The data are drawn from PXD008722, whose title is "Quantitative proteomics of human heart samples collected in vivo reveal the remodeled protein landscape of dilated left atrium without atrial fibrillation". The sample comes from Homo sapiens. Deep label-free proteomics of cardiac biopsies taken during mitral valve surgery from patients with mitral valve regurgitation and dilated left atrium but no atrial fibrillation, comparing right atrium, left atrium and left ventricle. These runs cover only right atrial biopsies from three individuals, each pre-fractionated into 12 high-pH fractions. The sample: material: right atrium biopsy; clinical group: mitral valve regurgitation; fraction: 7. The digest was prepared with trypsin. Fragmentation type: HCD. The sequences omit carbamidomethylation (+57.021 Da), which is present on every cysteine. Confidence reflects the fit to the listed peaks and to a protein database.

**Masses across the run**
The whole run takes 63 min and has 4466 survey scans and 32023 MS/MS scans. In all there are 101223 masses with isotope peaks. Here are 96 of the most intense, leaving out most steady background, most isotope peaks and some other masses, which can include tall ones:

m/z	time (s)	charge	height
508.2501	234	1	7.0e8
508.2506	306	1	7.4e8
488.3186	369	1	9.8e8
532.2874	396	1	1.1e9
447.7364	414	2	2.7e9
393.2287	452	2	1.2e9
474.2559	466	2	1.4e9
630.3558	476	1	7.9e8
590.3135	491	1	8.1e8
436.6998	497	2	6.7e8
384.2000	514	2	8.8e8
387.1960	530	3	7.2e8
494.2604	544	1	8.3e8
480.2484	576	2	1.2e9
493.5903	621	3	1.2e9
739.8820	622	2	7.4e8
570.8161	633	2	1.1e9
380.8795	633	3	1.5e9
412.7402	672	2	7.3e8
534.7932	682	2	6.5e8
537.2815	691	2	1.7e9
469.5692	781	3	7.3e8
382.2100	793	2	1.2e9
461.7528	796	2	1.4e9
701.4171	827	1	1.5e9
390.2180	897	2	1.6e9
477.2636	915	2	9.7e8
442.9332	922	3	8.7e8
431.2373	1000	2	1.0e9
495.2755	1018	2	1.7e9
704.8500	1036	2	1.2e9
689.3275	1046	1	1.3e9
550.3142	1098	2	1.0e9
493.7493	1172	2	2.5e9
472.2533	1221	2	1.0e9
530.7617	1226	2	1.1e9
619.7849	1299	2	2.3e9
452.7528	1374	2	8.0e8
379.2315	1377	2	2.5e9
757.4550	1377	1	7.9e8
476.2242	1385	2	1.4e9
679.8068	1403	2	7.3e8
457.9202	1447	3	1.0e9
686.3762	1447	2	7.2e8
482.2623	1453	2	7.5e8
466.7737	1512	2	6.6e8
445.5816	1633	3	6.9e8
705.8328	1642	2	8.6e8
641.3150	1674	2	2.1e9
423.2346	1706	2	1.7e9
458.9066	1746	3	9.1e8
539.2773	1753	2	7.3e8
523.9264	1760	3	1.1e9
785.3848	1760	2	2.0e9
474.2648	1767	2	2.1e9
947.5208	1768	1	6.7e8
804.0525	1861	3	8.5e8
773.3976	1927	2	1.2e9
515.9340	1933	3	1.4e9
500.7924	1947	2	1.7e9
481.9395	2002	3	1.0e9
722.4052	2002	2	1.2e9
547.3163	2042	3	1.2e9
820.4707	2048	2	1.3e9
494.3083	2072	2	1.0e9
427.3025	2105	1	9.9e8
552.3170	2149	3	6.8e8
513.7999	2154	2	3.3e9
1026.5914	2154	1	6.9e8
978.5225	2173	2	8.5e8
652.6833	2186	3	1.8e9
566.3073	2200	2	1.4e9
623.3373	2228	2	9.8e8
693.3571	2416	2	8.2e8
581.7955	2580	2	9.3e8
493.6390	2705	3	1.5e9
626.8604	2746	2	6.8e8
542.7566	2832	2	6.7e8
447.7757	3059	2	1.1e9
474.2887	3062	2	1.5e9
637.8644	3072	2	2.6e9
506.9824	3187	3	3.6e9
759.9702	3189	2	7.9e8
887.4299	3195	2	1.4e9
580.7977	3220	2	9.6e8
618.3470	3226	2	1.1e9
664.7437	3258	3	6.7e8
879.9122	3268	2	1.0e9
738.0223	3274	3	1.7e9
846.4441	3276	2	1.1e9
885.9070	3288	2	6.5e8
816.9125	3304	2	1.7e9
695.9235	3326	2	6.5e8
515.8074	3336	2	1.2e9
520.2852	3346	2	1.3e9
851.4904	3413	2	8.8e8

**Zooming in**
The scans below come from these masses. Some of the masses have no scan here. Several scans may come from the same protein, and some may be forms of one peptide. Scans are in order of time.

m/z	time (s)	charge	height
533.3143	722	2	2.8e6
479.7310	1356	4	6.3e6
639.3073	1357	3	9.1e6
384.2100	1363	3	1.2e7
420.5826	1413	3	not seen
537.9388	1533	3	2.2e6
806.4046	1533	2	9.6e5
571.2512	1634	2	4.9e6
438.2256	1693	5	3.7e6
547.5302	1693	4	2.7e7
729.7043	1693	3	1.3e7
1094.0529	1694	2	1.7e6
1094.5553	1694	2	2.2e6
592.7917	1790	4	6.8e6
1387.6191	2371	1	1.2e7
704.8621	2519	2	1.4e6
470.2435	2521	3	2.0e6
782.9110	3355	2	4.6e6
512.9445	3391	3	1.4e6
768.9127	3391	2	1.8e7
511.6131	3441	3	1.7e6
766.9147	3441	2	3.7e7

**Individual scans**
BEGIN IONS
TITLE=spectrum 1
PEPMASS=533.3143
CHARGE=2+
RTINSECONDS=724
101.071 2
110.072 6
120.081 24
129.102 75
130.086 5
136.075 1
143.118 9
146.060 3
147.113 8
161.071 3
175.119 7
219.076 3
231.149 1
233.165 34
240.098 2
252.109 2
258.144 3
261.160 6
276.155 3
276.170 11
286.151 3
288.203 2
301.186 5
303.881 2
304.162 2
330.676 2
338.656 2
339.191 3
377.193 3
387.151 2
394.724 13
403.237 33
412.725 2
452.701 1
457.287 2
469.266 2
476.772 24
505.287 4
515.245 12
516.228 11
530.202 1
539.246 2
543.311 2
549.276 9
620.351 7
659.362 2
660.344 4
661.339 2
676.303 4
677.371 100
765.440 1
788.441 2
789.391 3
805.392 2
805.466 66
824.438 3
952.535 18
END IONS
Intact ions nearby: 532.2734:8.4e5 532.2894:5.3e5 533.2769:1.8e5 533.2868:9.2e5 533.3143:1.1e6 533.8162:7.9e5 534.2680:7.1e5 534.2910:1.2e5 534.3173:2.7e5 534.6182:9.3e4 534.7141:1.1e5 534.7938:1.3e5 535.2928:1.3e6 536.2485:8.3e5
Candidates, best first:
1) IFKGYRPGK: high, 99%
From: Nexilin (NEXN, Q0ZGT2)
Interpreted peaks: y1+ 147.113; y3+ 301.186; y4+ 457.287; y5+ 620.351; y6+ 677.371; y6++ 339.191; y7+ 805.466; y7++ 403.237; y8+ 952.535; y8++ 476.772; b2+ 261.160; b6+ 765.440; y1-H2O+ 129.102; y1-NH3+ 130.086; y6-NH3+ 660.344; y6-NH3++ 330.676; y7-NH3+ 788.441; y7-NH3++ 394.724; a2+ 233.165; int. FK 276.170; int. GYR 377.193; int. KGYR 505.287; imm. F 120.081; imm. Y 136.075

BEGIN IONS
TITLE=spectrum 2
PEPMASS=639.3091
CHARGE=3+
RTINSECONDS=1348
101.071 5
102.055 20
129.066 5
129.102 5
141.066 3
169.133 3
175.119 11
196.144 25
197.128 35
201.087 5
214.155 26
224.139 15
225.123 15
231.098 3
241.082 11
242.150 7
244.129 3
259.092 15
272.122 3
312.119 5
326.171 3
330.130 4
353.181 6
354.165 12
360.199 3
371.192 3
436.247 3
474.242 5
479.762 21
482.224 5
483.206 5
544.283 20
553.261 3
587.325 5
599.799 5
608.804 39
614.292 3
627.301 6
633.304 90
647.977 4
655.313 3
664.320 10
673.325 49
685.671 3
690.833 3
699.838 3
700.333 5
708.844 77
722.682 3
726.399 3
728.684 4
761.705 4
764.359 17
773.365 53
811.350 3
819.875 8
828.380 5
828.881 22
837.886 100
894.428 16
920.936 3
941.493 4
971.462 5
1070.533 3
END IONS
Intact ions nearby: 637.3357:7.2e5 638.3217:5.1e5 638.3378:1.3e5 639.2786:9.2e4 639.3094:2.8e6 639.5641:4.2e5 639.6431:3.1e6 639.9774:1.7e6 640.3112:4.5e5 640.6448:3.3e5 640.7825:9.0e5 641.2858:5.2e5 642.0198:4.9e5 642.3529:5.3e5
Candidates, best first:
1) QLEEAEEESQRINANR: high, 99%
From: Myosin-11 (MYH11, P35749)
Interpreted peaks: y1+ 175.119; y3+ 360.199; y4+ 474.242; y5+ 587.325; y7++ 436.247; y8++ 479.762; y9++ 544.283; y10++ 608.804; y11++ 673.325; y12++ 708.844; y13++ 773.365; y14++ 837.886; y15++ 894.428; b2+ 242.150; b3+ 371.192; y6-NH3+ 726.399; y8-NH3+ 941.493; y9-NH3+ 1070.533; y10-H2O++ 599.799; y11-H2O++ 664.320; y12-H2O++ 699.838; y12-NH3++ 700.333; y13-H2O++ 764.359; y14-H2O++ 828.881; b2-H2O+ 224.139; b2-NH3+ 225.123; b3-H2O+ 353.181; b3-NH3+ 354.165; b4-H2O+ 482.224; b4-NH3+ 483.206; b5-H2O+ 553.261; b7-H2O+ 811.350; a1+ 101.071; a2+ 214.155; precursor-H2O+++ 633.304; int. EA 201.087; int. EE-CO 231.098; int. EE-H2O 241.082; int. EE 259.092; int. EEA-H2O 312.119; int. EEA 330.130; imm. E 102.055

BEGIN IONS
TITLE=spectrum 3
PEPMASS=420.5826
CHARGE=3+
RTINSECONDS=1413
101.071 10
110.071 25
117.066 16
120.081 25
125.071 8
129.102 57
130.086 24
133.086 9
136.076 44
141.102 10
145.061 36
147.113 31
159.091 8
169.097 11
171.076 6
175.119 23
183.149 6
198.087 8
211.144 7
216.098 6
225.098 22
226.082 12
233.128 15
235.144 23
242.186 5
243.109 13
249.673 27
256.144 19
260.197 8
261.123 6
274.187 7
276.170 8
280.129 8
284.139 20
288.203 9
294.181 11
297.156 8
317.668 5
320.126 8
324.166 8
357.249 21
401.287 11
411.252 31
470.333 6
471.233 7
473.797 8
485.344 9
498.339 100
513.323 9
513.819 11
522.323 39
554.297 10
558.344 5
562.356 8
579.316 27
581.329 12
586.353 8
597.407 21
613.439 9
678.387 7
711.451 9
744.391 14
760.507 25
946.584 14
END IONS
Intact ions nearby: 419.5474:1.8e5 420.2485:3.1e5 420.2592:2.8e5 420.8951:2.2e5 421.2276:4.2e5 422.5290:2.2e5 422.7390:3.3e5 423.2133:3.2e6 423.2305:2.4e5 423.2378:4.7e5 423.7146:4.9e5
Candidates, best first:
1) SGAPWFKKPLK selected as M+1: high, 99%
From: Nexilin (NEXN, Q0ZGT2)
Interpreted peaks: y1+ 147.113; y2+ 260.197; y3+ 357.249; y4+ 485.344; y5+ 613.439; y6+ 760.507; y7+ 946.584; y7++ 473.797; y8++ 522.323; y10++ 586.353; b2+ 145.061; b3+ 216.098; y1-H2O+ 129.102; y1-NH3+ 130.086; y2-H2O+ 242.186; b3-H2O+ 198.087; a2+ 117.066; imm. F 120.081; imm. W 159.091

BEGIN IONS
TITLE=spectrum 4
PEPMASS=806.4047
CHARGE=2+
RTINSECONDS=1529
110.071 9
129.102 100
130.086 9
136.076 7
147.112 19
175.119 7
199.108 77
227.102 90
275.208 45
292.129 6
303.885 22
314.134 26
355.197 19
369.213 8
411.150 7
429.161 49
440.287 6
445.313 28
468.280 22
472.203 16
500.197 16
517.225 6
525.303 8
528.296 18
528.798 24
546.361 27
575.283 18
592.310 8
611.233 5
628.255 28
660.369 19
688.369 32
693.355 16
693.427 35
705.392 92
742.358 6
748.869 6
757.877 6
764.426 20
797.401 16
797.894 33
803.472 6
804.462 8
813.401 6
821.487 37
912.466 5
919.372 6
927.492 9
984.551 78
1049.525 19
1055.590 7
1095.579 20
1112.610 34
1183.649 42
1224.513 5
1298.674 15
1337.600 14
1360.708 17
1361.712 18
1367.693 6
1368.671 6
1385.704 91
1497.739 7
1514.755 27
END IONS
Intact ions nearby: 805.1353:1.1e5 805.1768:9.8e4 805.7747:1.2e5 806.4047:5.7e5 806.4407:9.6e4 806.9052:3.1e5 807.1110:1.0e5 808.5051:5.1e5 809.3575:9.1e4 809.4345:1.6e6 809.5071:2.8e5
Candidates, best first:
1) PESDAQYQFTGIKK: high, 99%
From: ATP synthase F(0) complex subunit k, mitochondrial (ATP5MK, Q96IX5)
Interpreted peaks: y1+ 147.112; y2+ 275.208; y4+ 445.313; y5+ 546.361; y6+ 693.427; y7+ 821.487; y8+ 984.551; y9+ 1112.610; y10+ 1183.649; y11+ 1298.674; y12+ 1385.704; y12++ 693.355; y13+ 1514.755; y13++ 757.877; b2+ 227.102; b3+ 314.134; b4+ 429.161; b5+ 500.197; b6+ 628.255; b8+ 919.372; b11+ 1224.513; b12+ 1337.600; y1-H2O+ 129.102; y1-NH3+ 130.086; y7-H2O+ 803.472; y7-NH3+ 804.462; y9-NH3+ 1095.579; y12-H2O+ 1367.693; y12-NH3+ 1368.671; y13-H2O++ 748.869; b4-H2O+ 411.150; b6-NH3+ 611.233; a2+ 199.108; a5+ 472.203; precursor-H2O++ 797.401; precursor-NH3++ 797.894; int. QY 292.129; imm. Y 136.076

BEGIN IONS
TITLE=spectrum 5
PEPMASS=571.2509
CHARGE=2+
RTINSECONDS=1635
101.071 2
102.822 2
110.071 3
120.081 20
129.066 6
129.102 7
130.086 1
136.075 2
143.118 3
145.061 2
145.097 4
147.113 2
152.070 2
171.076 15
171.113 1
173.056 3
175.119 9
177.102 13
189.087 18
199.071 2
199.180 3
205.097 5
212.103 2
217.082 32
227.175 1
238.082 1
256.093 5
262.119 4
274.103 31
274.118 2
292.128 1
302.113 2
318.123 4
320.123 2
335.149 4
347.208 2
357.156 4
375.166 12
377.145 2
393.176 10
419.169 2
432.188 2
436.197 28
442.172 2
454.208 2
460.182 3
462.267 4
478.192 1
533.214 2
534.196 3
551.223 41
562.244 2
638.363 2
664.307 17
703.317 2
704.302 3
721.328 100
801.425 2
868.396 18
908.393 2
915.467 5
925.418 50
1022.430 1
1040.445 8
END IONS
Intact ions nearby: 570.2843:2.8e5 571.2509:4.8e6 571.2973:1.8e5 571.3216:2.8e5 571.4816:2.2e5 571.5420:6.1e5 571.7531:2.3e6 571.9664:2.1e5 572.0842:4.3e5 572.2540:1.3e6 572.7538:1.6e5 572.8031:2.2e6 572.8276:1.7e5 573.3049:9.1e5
Candidates, best first:
1) TDGFGIDTCR: high, 99%
From: Calpain small subunit 1 (CAPNS1, P04632)
Interpreted peaks: y1+ 175.119; y2+ 335.149; y3+ 436.197; y4+ 551.223; y5+ 664.307; y6+ 721.328; y7+ 868.396; y8+ 925.418; y9+ 1040.445; b2+ 217.082; b3+ 274.103; b5+ 478.192; y2-NH3+ 318.123; y3-NH3+ 419.169; y4-H2O+ 533.214; y4-NH3+ 534.196; y6-H2O+ 703.317; y6-NH3+ 704.302; y8-NH3+ 908.393; y8-H2O++ 454.208; y9-H2O+ 1022.430; b2-H2O+ 199.071; b3-H2O+ 256.093; b5-H2O+ 460.182; a2+ 189.087; precursor-H2O++ 562.244; int. GI-CO 143.118; int. DG-CO 145.061; int. GI 171.113; int. DG 173.056; int. GF-CO 177.102; int. GF 205.097; int. GFG 262.119; int. DGF 320.123; int. DGFG 377.145; imm. F 120.081

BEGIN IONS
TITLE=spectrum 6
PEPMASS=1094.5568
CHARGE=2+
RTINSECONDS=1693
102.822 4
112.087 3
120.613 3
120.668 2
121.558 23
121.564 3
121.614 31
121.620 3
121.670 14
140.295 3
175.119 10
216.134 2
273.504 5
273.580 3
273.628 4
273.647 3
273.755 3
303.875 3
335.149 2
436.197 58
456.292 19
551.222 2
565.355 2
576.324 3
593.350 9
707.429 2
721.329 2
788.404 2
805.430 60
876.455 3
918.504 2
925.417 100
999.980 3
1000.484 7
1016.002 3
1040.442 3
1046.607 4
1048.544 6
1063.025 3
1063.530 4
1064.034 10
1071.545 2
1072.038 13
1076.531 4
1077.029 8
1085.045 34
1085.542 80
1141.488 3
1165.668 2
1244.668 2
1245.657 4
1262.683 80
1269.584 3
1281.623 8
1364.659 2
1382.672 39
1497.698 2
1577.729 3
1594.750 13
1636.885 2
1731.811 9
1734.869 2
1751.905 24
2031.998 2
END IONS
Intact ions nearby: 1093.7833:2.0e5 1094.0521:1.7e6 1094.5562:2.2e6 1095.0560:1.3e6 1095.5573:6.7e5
Candidates, best first:
1) VVTRHPDLKTDGFGIDTCR selected as M+1: high, 99%
From: Calpain small subunit 1 (CAPNS1, P04632)
Interpreted peaks: y1+ 175.119; y2+ 335.149; y3+ 436.197; y4+ 551.222; y6+ 721.329; y8+ 925.417; y9+ 1040.442; y10+ 1141.488; y11+ 1269.584; y12+ 1382.672; y13+ 1497.698; y14+ 1594.750; y15+ 1731.811; b4+ 456.292; b5+ 593.350; b7+ 805.430; b9+ 1046.607; b11+ 1262.683; b15+ 1636.885; b16+ 1751.905; b16++ 876.455; y12-H2O+ 1364.659; y14-NH3+ 1577.729; b5-NH3+ 576.324; b7-NH3+ 788.404; b11-H2O+ 1244.668; b11-NH3+ 1245.657; b16-NH3+ 1734.869; a5+ 565.355; precursor-H2O++ 1085.045; precursor-NH3++ 1085.542; imm. R-NH3 112.087

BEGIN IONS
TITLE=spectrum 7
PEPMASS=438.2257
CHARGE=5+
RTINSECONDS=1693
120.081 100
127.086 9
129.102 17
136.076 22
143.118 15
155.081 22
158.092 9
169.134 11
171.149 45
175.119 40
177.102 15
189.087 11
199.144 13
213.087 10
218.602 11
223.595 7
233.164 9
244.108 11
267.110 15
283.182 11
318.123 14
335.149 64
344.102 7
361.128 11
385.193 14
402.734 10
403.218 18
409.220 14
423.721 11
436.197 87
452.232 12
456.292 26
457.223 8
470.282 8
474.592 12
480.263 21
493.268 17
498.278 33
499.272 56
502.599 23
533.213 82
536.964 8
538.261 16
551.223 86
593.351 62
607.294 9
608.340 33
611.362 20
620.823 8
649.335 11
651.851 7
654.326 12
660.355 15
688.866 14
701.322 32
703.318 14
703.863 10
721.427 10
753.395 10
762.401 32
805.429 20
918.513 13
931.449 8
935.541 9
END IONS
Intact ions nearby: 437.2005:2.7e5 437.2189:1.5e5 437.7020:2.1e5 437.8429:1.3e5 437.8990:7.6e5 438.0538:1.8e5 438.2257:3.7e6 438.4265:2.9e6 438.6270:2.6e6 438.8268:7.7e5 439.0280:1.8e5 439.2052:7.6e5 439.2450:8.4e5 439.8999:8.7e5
Compared with scan 5, the neutral mass is about 1045.60 Da heavier. Recurring here: scan 5's y1+, y2+, y3+ and y4+.
Candidates, best first:
1) VVTRHPDLKTDGFGIDTCR: high, 99%
From: Calpain small subunit 1 (CAPNS1, P04632)
Interpreted peaks: y1+ 175.119; y2+ 335.149; y3+ 436.197; y3++ 218.602; y4+ 551.223; b2+ 199.144; b4+ 456.292; b5+ 593.351; b7+ 805.429; b7++ 403.218; b8+ 918.513; b12++ 660.355; b14++ 762.401; y1-NH3+ 158.092; y2-NH3+ 318.123; y4-H2O+ 533.213; y4-H2O++ 267.110; y6-H2O+ 703.318; b14-H2O++ 753.395; a2+ 171.149; int. PD 213.087; imm. F 120.081

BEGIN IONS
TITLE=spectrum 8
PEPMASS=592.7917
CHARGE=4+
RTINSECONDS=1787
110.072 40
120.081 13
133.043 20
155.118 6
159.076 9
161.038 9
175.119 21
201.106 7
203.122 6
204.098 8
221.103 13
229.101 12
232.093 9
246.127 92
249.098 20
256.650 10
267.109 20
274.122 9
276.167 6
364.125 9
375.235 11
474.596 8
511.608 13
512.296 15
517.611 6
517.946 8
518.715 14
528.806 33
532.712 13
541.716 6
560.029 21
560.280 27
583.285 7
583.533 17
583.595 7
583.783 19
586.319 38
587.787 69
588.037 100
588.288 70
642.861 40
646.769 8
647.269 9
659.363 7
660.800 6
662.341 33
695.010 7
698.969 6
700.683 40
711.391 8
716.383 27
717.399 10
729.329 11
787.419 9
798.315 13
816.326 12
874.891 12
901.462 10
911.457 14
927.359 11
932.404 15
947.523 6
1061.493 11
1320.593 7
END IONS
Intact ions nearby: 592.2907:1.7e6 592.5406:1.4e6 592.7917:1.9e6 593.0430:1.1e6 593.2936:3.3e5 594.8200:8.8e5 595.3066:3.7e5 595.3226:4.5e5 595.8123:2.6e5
Candidates, best first:
1) EHDYRDEHLDFIQSHLRR selected as M+2: fairly high, 90%
From: Cytoplasmic dynein 1 light intermediate chain 2 (DYNC1LI2, O43237)
Interpreted peaks: y1+ 175.119; y8++ 528.806; y9++ 586.319; y10++ 642.861; y11++ 711.391; y11+++ 474.596; y12+++ 517.611; y15+++ 662.341; y16+++ 700.683; y17++++ 560.029; b2+ 267.109; b6+ 816.326; b8++ 541.716; b2-H2O+ 249.098; b3-H2O+ 364.125; b6-H2O+ 798.315; b7-H2O+ 927.359; b8-H2O++ 532.712; b10-H2O++ 646.769; precursor-H2O++++ 587.787; precursor-NH3++++ 588.037; imm. H 110.072; imm. F 120.081; y12+++ isotope 517.946; y17++++ isotope 560.280; precursor-NH3++++ isotope 588.288; b10-H2O++ isotope 647.269

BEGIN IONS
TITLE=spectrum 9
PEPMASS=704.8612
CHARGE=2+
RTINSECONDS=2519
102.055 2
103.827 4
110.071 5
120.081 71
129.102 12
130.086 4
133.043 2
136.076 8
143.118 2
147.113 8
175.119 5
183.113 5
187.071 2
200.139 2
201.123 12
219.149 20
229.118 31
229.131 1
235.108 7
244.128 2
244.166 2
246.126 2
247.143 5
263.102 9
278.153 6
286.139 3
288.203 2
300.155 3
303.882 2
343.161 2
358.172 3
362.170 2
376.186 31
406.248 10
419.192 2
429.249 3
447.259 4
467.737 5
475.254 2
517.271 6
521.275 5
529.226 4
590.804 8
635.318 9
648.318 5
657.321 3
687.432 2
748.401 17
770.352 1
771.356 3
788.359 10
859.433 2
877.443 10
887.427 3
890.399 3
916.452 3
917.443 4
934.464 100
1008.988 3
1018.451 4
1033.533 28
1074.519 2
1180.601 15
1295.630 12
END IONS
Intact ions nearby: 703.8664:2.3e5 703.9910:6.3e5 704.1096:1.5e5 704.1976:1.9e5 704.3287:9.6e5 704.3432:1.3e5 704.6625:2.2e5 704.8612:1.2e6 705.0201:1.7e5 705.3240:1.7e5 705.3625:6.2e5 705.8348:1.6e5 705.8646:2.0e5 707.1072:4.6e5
Candidates, best first:
1) IDFVGELNDKMK: high, 99%
From: Puromycin-sensitive aminopeptidase (NPEPPS, P55786) (or a close relative)
Interpreted peaks: y1+ 147.113; y2+ 278.153; y3+ 406.248; y4+ 521.275; y5+ 635.318; y6+ 748.401; y7+ 877.443; y8+ 934.464; y8++ 467.737; y9+ 1033.533; y9++ 517.271; y10+ 1180.601; y10++ 590.804; y11+ 1295.630; y11++ 648.318; b2+ 229.118; b3+ 376.186; b4+ 475.254; y1-H2O+ 129.102; y1-NH3+ 130.086; y7-H2O+ 859.433; y8-H2O+ 916.452; y8-NH3+ 917.443; b3-H2O+ 358.172; a2+ 201.123; a4+ 447.259; int. GE 187.071; int. FV-CO 219.149; int. DF-CO 235.108; int. DK 244.128; int. FV 247.143; int. DF 263.102; int. VGE 286.139; int. GEL 300.155; int. LND 343.161; int. DFV 362.170; int. DFVG 419.192; imm. E 102.055; imm. F 120.081

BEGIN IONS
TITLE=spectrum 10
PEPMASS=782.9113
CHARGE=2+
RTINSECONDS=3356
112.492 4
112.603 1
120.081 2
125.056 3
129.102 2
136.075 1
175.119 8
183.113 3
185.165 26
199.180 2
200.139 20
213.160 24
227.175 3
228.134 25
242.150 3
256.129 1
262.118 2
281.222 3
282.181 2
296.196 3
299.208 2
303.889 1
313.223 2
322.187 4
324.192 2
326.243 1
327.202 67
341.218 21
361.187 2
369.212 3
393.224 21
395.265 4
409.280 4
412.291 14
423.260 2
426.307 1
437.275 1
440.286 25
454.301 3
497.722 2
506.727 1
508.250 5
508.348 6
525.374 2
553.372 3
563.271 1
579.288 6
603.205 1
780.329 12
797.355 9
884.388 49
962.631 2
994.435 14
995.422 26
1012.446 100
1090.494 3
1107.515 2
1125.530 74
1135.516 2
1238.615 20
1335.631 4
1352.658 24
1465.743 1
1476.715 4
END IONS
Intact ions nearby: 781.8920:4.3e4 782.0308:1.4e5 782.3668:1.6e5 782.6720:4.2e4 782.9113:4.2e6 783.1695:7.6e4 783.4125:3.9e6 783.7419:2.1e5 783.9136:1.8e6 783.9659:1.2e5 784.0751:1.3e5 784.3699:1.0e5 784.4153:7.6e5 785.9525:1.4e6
Candidates, best first:
1) VLNLIQSW[Dioxidation]ADAFR: fairly high, 90%
From: Target of Myb1 membrane trafficking protein (TOM1, O60784)
Interpreted peaks: y1+ 175.119; y2+ 322.187; y3+ 393.224; y4+ 508.250; y5+ 579.288; y6+ 797.355; y7+ 884.388; y8+ 1012.446; y8++ 506.727; y9+ 1125.530; y9++ 563.271; y10+ 1238.615; y11+ 1352.658; y12+ 1465.743; b2+ 213.160; b3+ 327.202; b4+ 440.286; b5+ 553.372; y6-NH3+ 780.329; y8-H2O+ 994.435; y8-NH3+ 995.422; y8-H2O++ 497.722; y9-H2O+ 1107.515; y11-NH3+ 1335.631; b4-NH3+ 423.260; a2+ 185.165; a3+ 299.208; a4+ 412.291; a5+ 525.374; int. LI-CO 199.180; int. LN-CO 200.139; int. LI 227.175; int. LN 228.134; int. IQ 242.150; int. LNL 341.218; int. LNLI 454.301; imm. F 120.081

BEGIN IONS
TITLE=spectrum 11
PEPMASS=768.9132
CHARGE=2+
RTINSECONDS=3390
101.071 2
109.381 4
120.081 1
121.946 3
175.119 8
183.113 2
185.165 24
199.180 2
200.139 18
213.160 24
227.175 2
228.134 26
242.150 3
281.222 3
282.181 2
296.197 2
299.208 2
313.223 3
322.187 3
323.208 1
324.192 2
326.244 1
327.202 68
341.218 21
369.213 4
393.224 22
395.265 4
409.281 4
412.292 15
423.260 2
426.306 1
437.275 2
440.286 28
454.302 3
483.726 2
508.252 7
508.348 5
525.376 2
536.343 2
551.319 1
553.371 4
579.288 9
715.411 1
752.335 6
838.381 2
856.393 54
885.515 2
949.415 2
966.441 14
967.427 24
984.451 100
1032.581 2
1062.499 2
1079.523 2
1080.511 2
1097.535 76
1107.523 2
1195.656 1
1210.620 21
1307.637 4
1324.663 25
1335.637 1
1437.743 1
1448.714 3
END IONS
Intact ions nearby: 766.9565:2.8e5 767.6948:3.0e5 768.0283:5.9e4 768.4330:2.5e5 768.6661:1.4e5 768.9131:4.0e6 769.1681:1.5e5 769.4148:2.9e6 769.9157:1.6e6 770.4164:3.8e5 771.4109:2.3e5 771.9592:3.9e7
Relative to scan 10, the neutral mass is about 28.00 Da lighter. The peaks in common include that scan's b3+, b4+, b5+, y1+, y2+, y3+, y4+ and y5+. Shifted by that mass: scan 10's y7+ to 856.393, y8+ to 984.451, y9+ to 1097.535, y10+ to 1210.620, y11+ to 1324.663.
Candidates, best first:
1) VLNLIQSW[Trp->Kynurenin]ADAFR: fairly high, 90%
From: Target of Myb1 membrane trafficking protein (TOM1, O60784)
Interpreted peaks: y1+ 175.119; y2+ 322.187; y3+ 393.224; y4+ 508.252; y5+ 579.288; y7+ 856.393; y8+ 984.451; y9+ 1097.535; y10+ 1210.620; y11+ 1324.663; y12+ 1437.743; b2+ 213.160; b3+ 327.202; b4+ 440.286; b5+ 553.371; y6-NH3+ 752.335; y7-H2O+ 838.381; y8-H2O+ 966.441; y8-NH3+ 967.427; y8-H2O++ 483.726; y9-H2O+ 1079.523; y9-NH3+ 1080.511; y11-NH3+ 1307.637; b4-NH3+ 423.260; b5-NH3+ 536.343; a2+ 185.165; a3+ 299.208; a4+ 412.292; a5+ 525.376; int. LI-CO 199.180; int. LN-CO 200.139; int. LI 227.175; int. LN 228.134; int. IQ 242.150; int. LNL 341.218; int. LNLI 454.302; imm. Q 101.071; imm. F 120.081

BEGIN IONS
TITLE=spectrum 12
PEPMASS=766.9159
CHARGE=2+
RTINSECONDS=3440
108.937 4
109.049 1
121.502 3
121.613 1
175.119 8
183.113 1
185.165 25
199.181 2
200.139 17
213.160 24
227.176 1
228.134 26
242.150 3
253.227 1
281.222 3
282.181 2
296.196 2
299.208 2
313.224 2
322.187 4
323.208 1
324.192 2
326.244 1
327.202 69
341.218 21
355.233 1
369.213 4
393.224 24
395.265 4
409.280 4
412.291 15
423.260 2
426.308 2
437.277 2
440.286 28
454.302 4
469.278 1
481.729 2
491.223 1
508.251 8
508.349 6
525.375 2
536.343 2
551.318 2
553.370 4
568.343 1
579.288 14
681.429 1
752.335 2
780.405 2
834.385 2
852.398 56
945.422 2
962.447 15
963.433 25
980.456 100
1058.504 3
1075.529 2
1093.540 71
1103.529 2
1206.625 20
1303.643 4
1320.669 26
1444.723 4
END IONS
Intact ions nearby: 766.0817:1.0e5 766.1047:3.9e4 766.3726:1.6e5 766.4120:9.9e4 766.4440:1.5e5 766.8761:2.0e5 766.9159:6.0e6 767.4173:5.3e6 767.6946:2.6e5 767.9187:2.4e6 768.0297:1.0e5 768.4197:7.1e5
Compared with scan 11, this peptide measures about 3.99 Da lighter. Shared peaks include scan 11's b3+, b4+, b5+, y1+, y2+, y3+, y4+ and y5+. Moved by the same mass: scan 11's y7+ to 852.398, y8+ to 980.456, y9+ to 1093.540, y10+ to 1206.625, y11+ to 1320.669.
Candidates, best first:
1) VLNLIQSWADAFR: high, 99%
From: Target of Myb1 membrane trafficking protein (TOM1, O60784)
Interpreted peaks: y1+ 175.119; y2+ 322.187; y3+ 393.224; y4+ 508.251; y5+ 579.288; y7+ 852.398; y8+ 980.456; y9+ 1093.540; y10+ 1206.625; y11+ 1320.669; b2+ 213.160; b3+ 327.202; b4+ 440.286; b5+ 553.370; b6+ 681.429; y4-NH3+ 491.223; y7-H2O+ 834.385; y8-H2O+ 962.447; y8-NH3+ 963.433; y8-H2O++ 481.729; y9-H2O+ 1075.529; y11-NH3+ 1303.643; b4-NH3+ 423.260; b5-NH3+ 536.343; a2+ 185.165; a3+ 299.208; a4+ 412.291; a5+ 525.375; int. LI-CO 199.181; int. LN-CO 200.139; int. LI 227.176; int. LN 228.134; int. IQ 242.150; int. LNL 341.218; int. LIQ 355.233; int. LNLI 454.302; int. NLIQ 469.278

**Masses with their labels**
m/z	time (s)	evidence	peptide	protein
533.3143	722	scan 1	IFKGYRPGK	NEXN
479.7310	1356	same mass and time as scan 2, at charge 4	QLEEAEEESQRINANR	MYH11
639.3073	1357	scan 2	QLEEAEEESQRINANR	MYH11
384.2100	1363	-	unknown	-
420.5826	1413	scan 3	SGAPWFKKPLK selected as M+1	NEXN
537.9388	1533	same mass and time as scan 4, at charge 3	PESDAQYQFTGIKK	ATP5MK
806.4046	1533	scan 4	PESDAQYQFTGIKK	ATP5MK
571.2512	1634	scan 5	TDGFGIDTCR	CAPNS1
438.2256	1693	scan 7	VVTRHPDLKTDGFGIDTCR	CAPNS1
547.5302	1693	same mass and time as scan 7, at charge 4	VVTRHPDLKTDGFGIDTCR	CAPNS1
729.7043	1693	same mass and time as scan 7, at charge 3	VVTRHPDLKTDGFGIDTCR	CAPNS1
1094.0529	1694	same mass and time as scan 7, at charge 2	VVTRHPDLKTDGFGIDTCR	CAPNS1
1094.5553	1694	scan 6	VVTRHPDLKTDGFGIDTCR selected as M+1	CAPNS1
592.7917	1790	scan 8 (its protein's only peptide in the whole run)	EHDYRDEHLDFIQSHLRR selected as M+2	DYNC1LI2 (rests on one peptide)
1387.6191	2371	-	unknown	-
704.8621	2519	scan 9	IDFVGELNDKMK	NPEPPS (or a close relative)
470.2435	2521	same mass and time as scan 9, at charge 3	IDFVGELNDKMK	NPEPPS (or a close relative)
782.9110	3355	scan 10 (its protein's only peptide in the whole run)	VLNLIQSW[Dioxidation]ADAFR	TOM1 (rests on one peptide)
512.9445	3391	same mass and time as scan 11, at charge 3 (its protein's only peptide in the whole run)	VLNLIQSW[Trp->Kynurenin]ADAFR	TOM1 (rests on one peptide)
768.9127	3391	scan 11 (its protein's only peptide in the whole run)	VLNLIQSW[Trp->Kynurenin]ADAFR	TOM1 (rests on one peptide)
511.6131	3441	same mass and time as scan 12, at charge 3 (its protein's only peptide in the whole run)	VLNLIQSWADAFR	TOM1 (rests on one peptide)
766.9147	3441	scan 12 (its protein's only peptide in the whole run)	VLNLIQSWADAFR	TOM1 (rests on one peptide)

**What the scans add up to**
- Scans 1 and 3: 2 peptides of Nexilin (NEXN, Q0ZGT2). These scans cover residues 301-309 and 579-589 of its 675 residues.
- Scans 5, 6 and 7: 2 peptides of Calpain small subunit 1 (CAPNS1, P04632). These scans cover residues 127-145 of its 268 residues.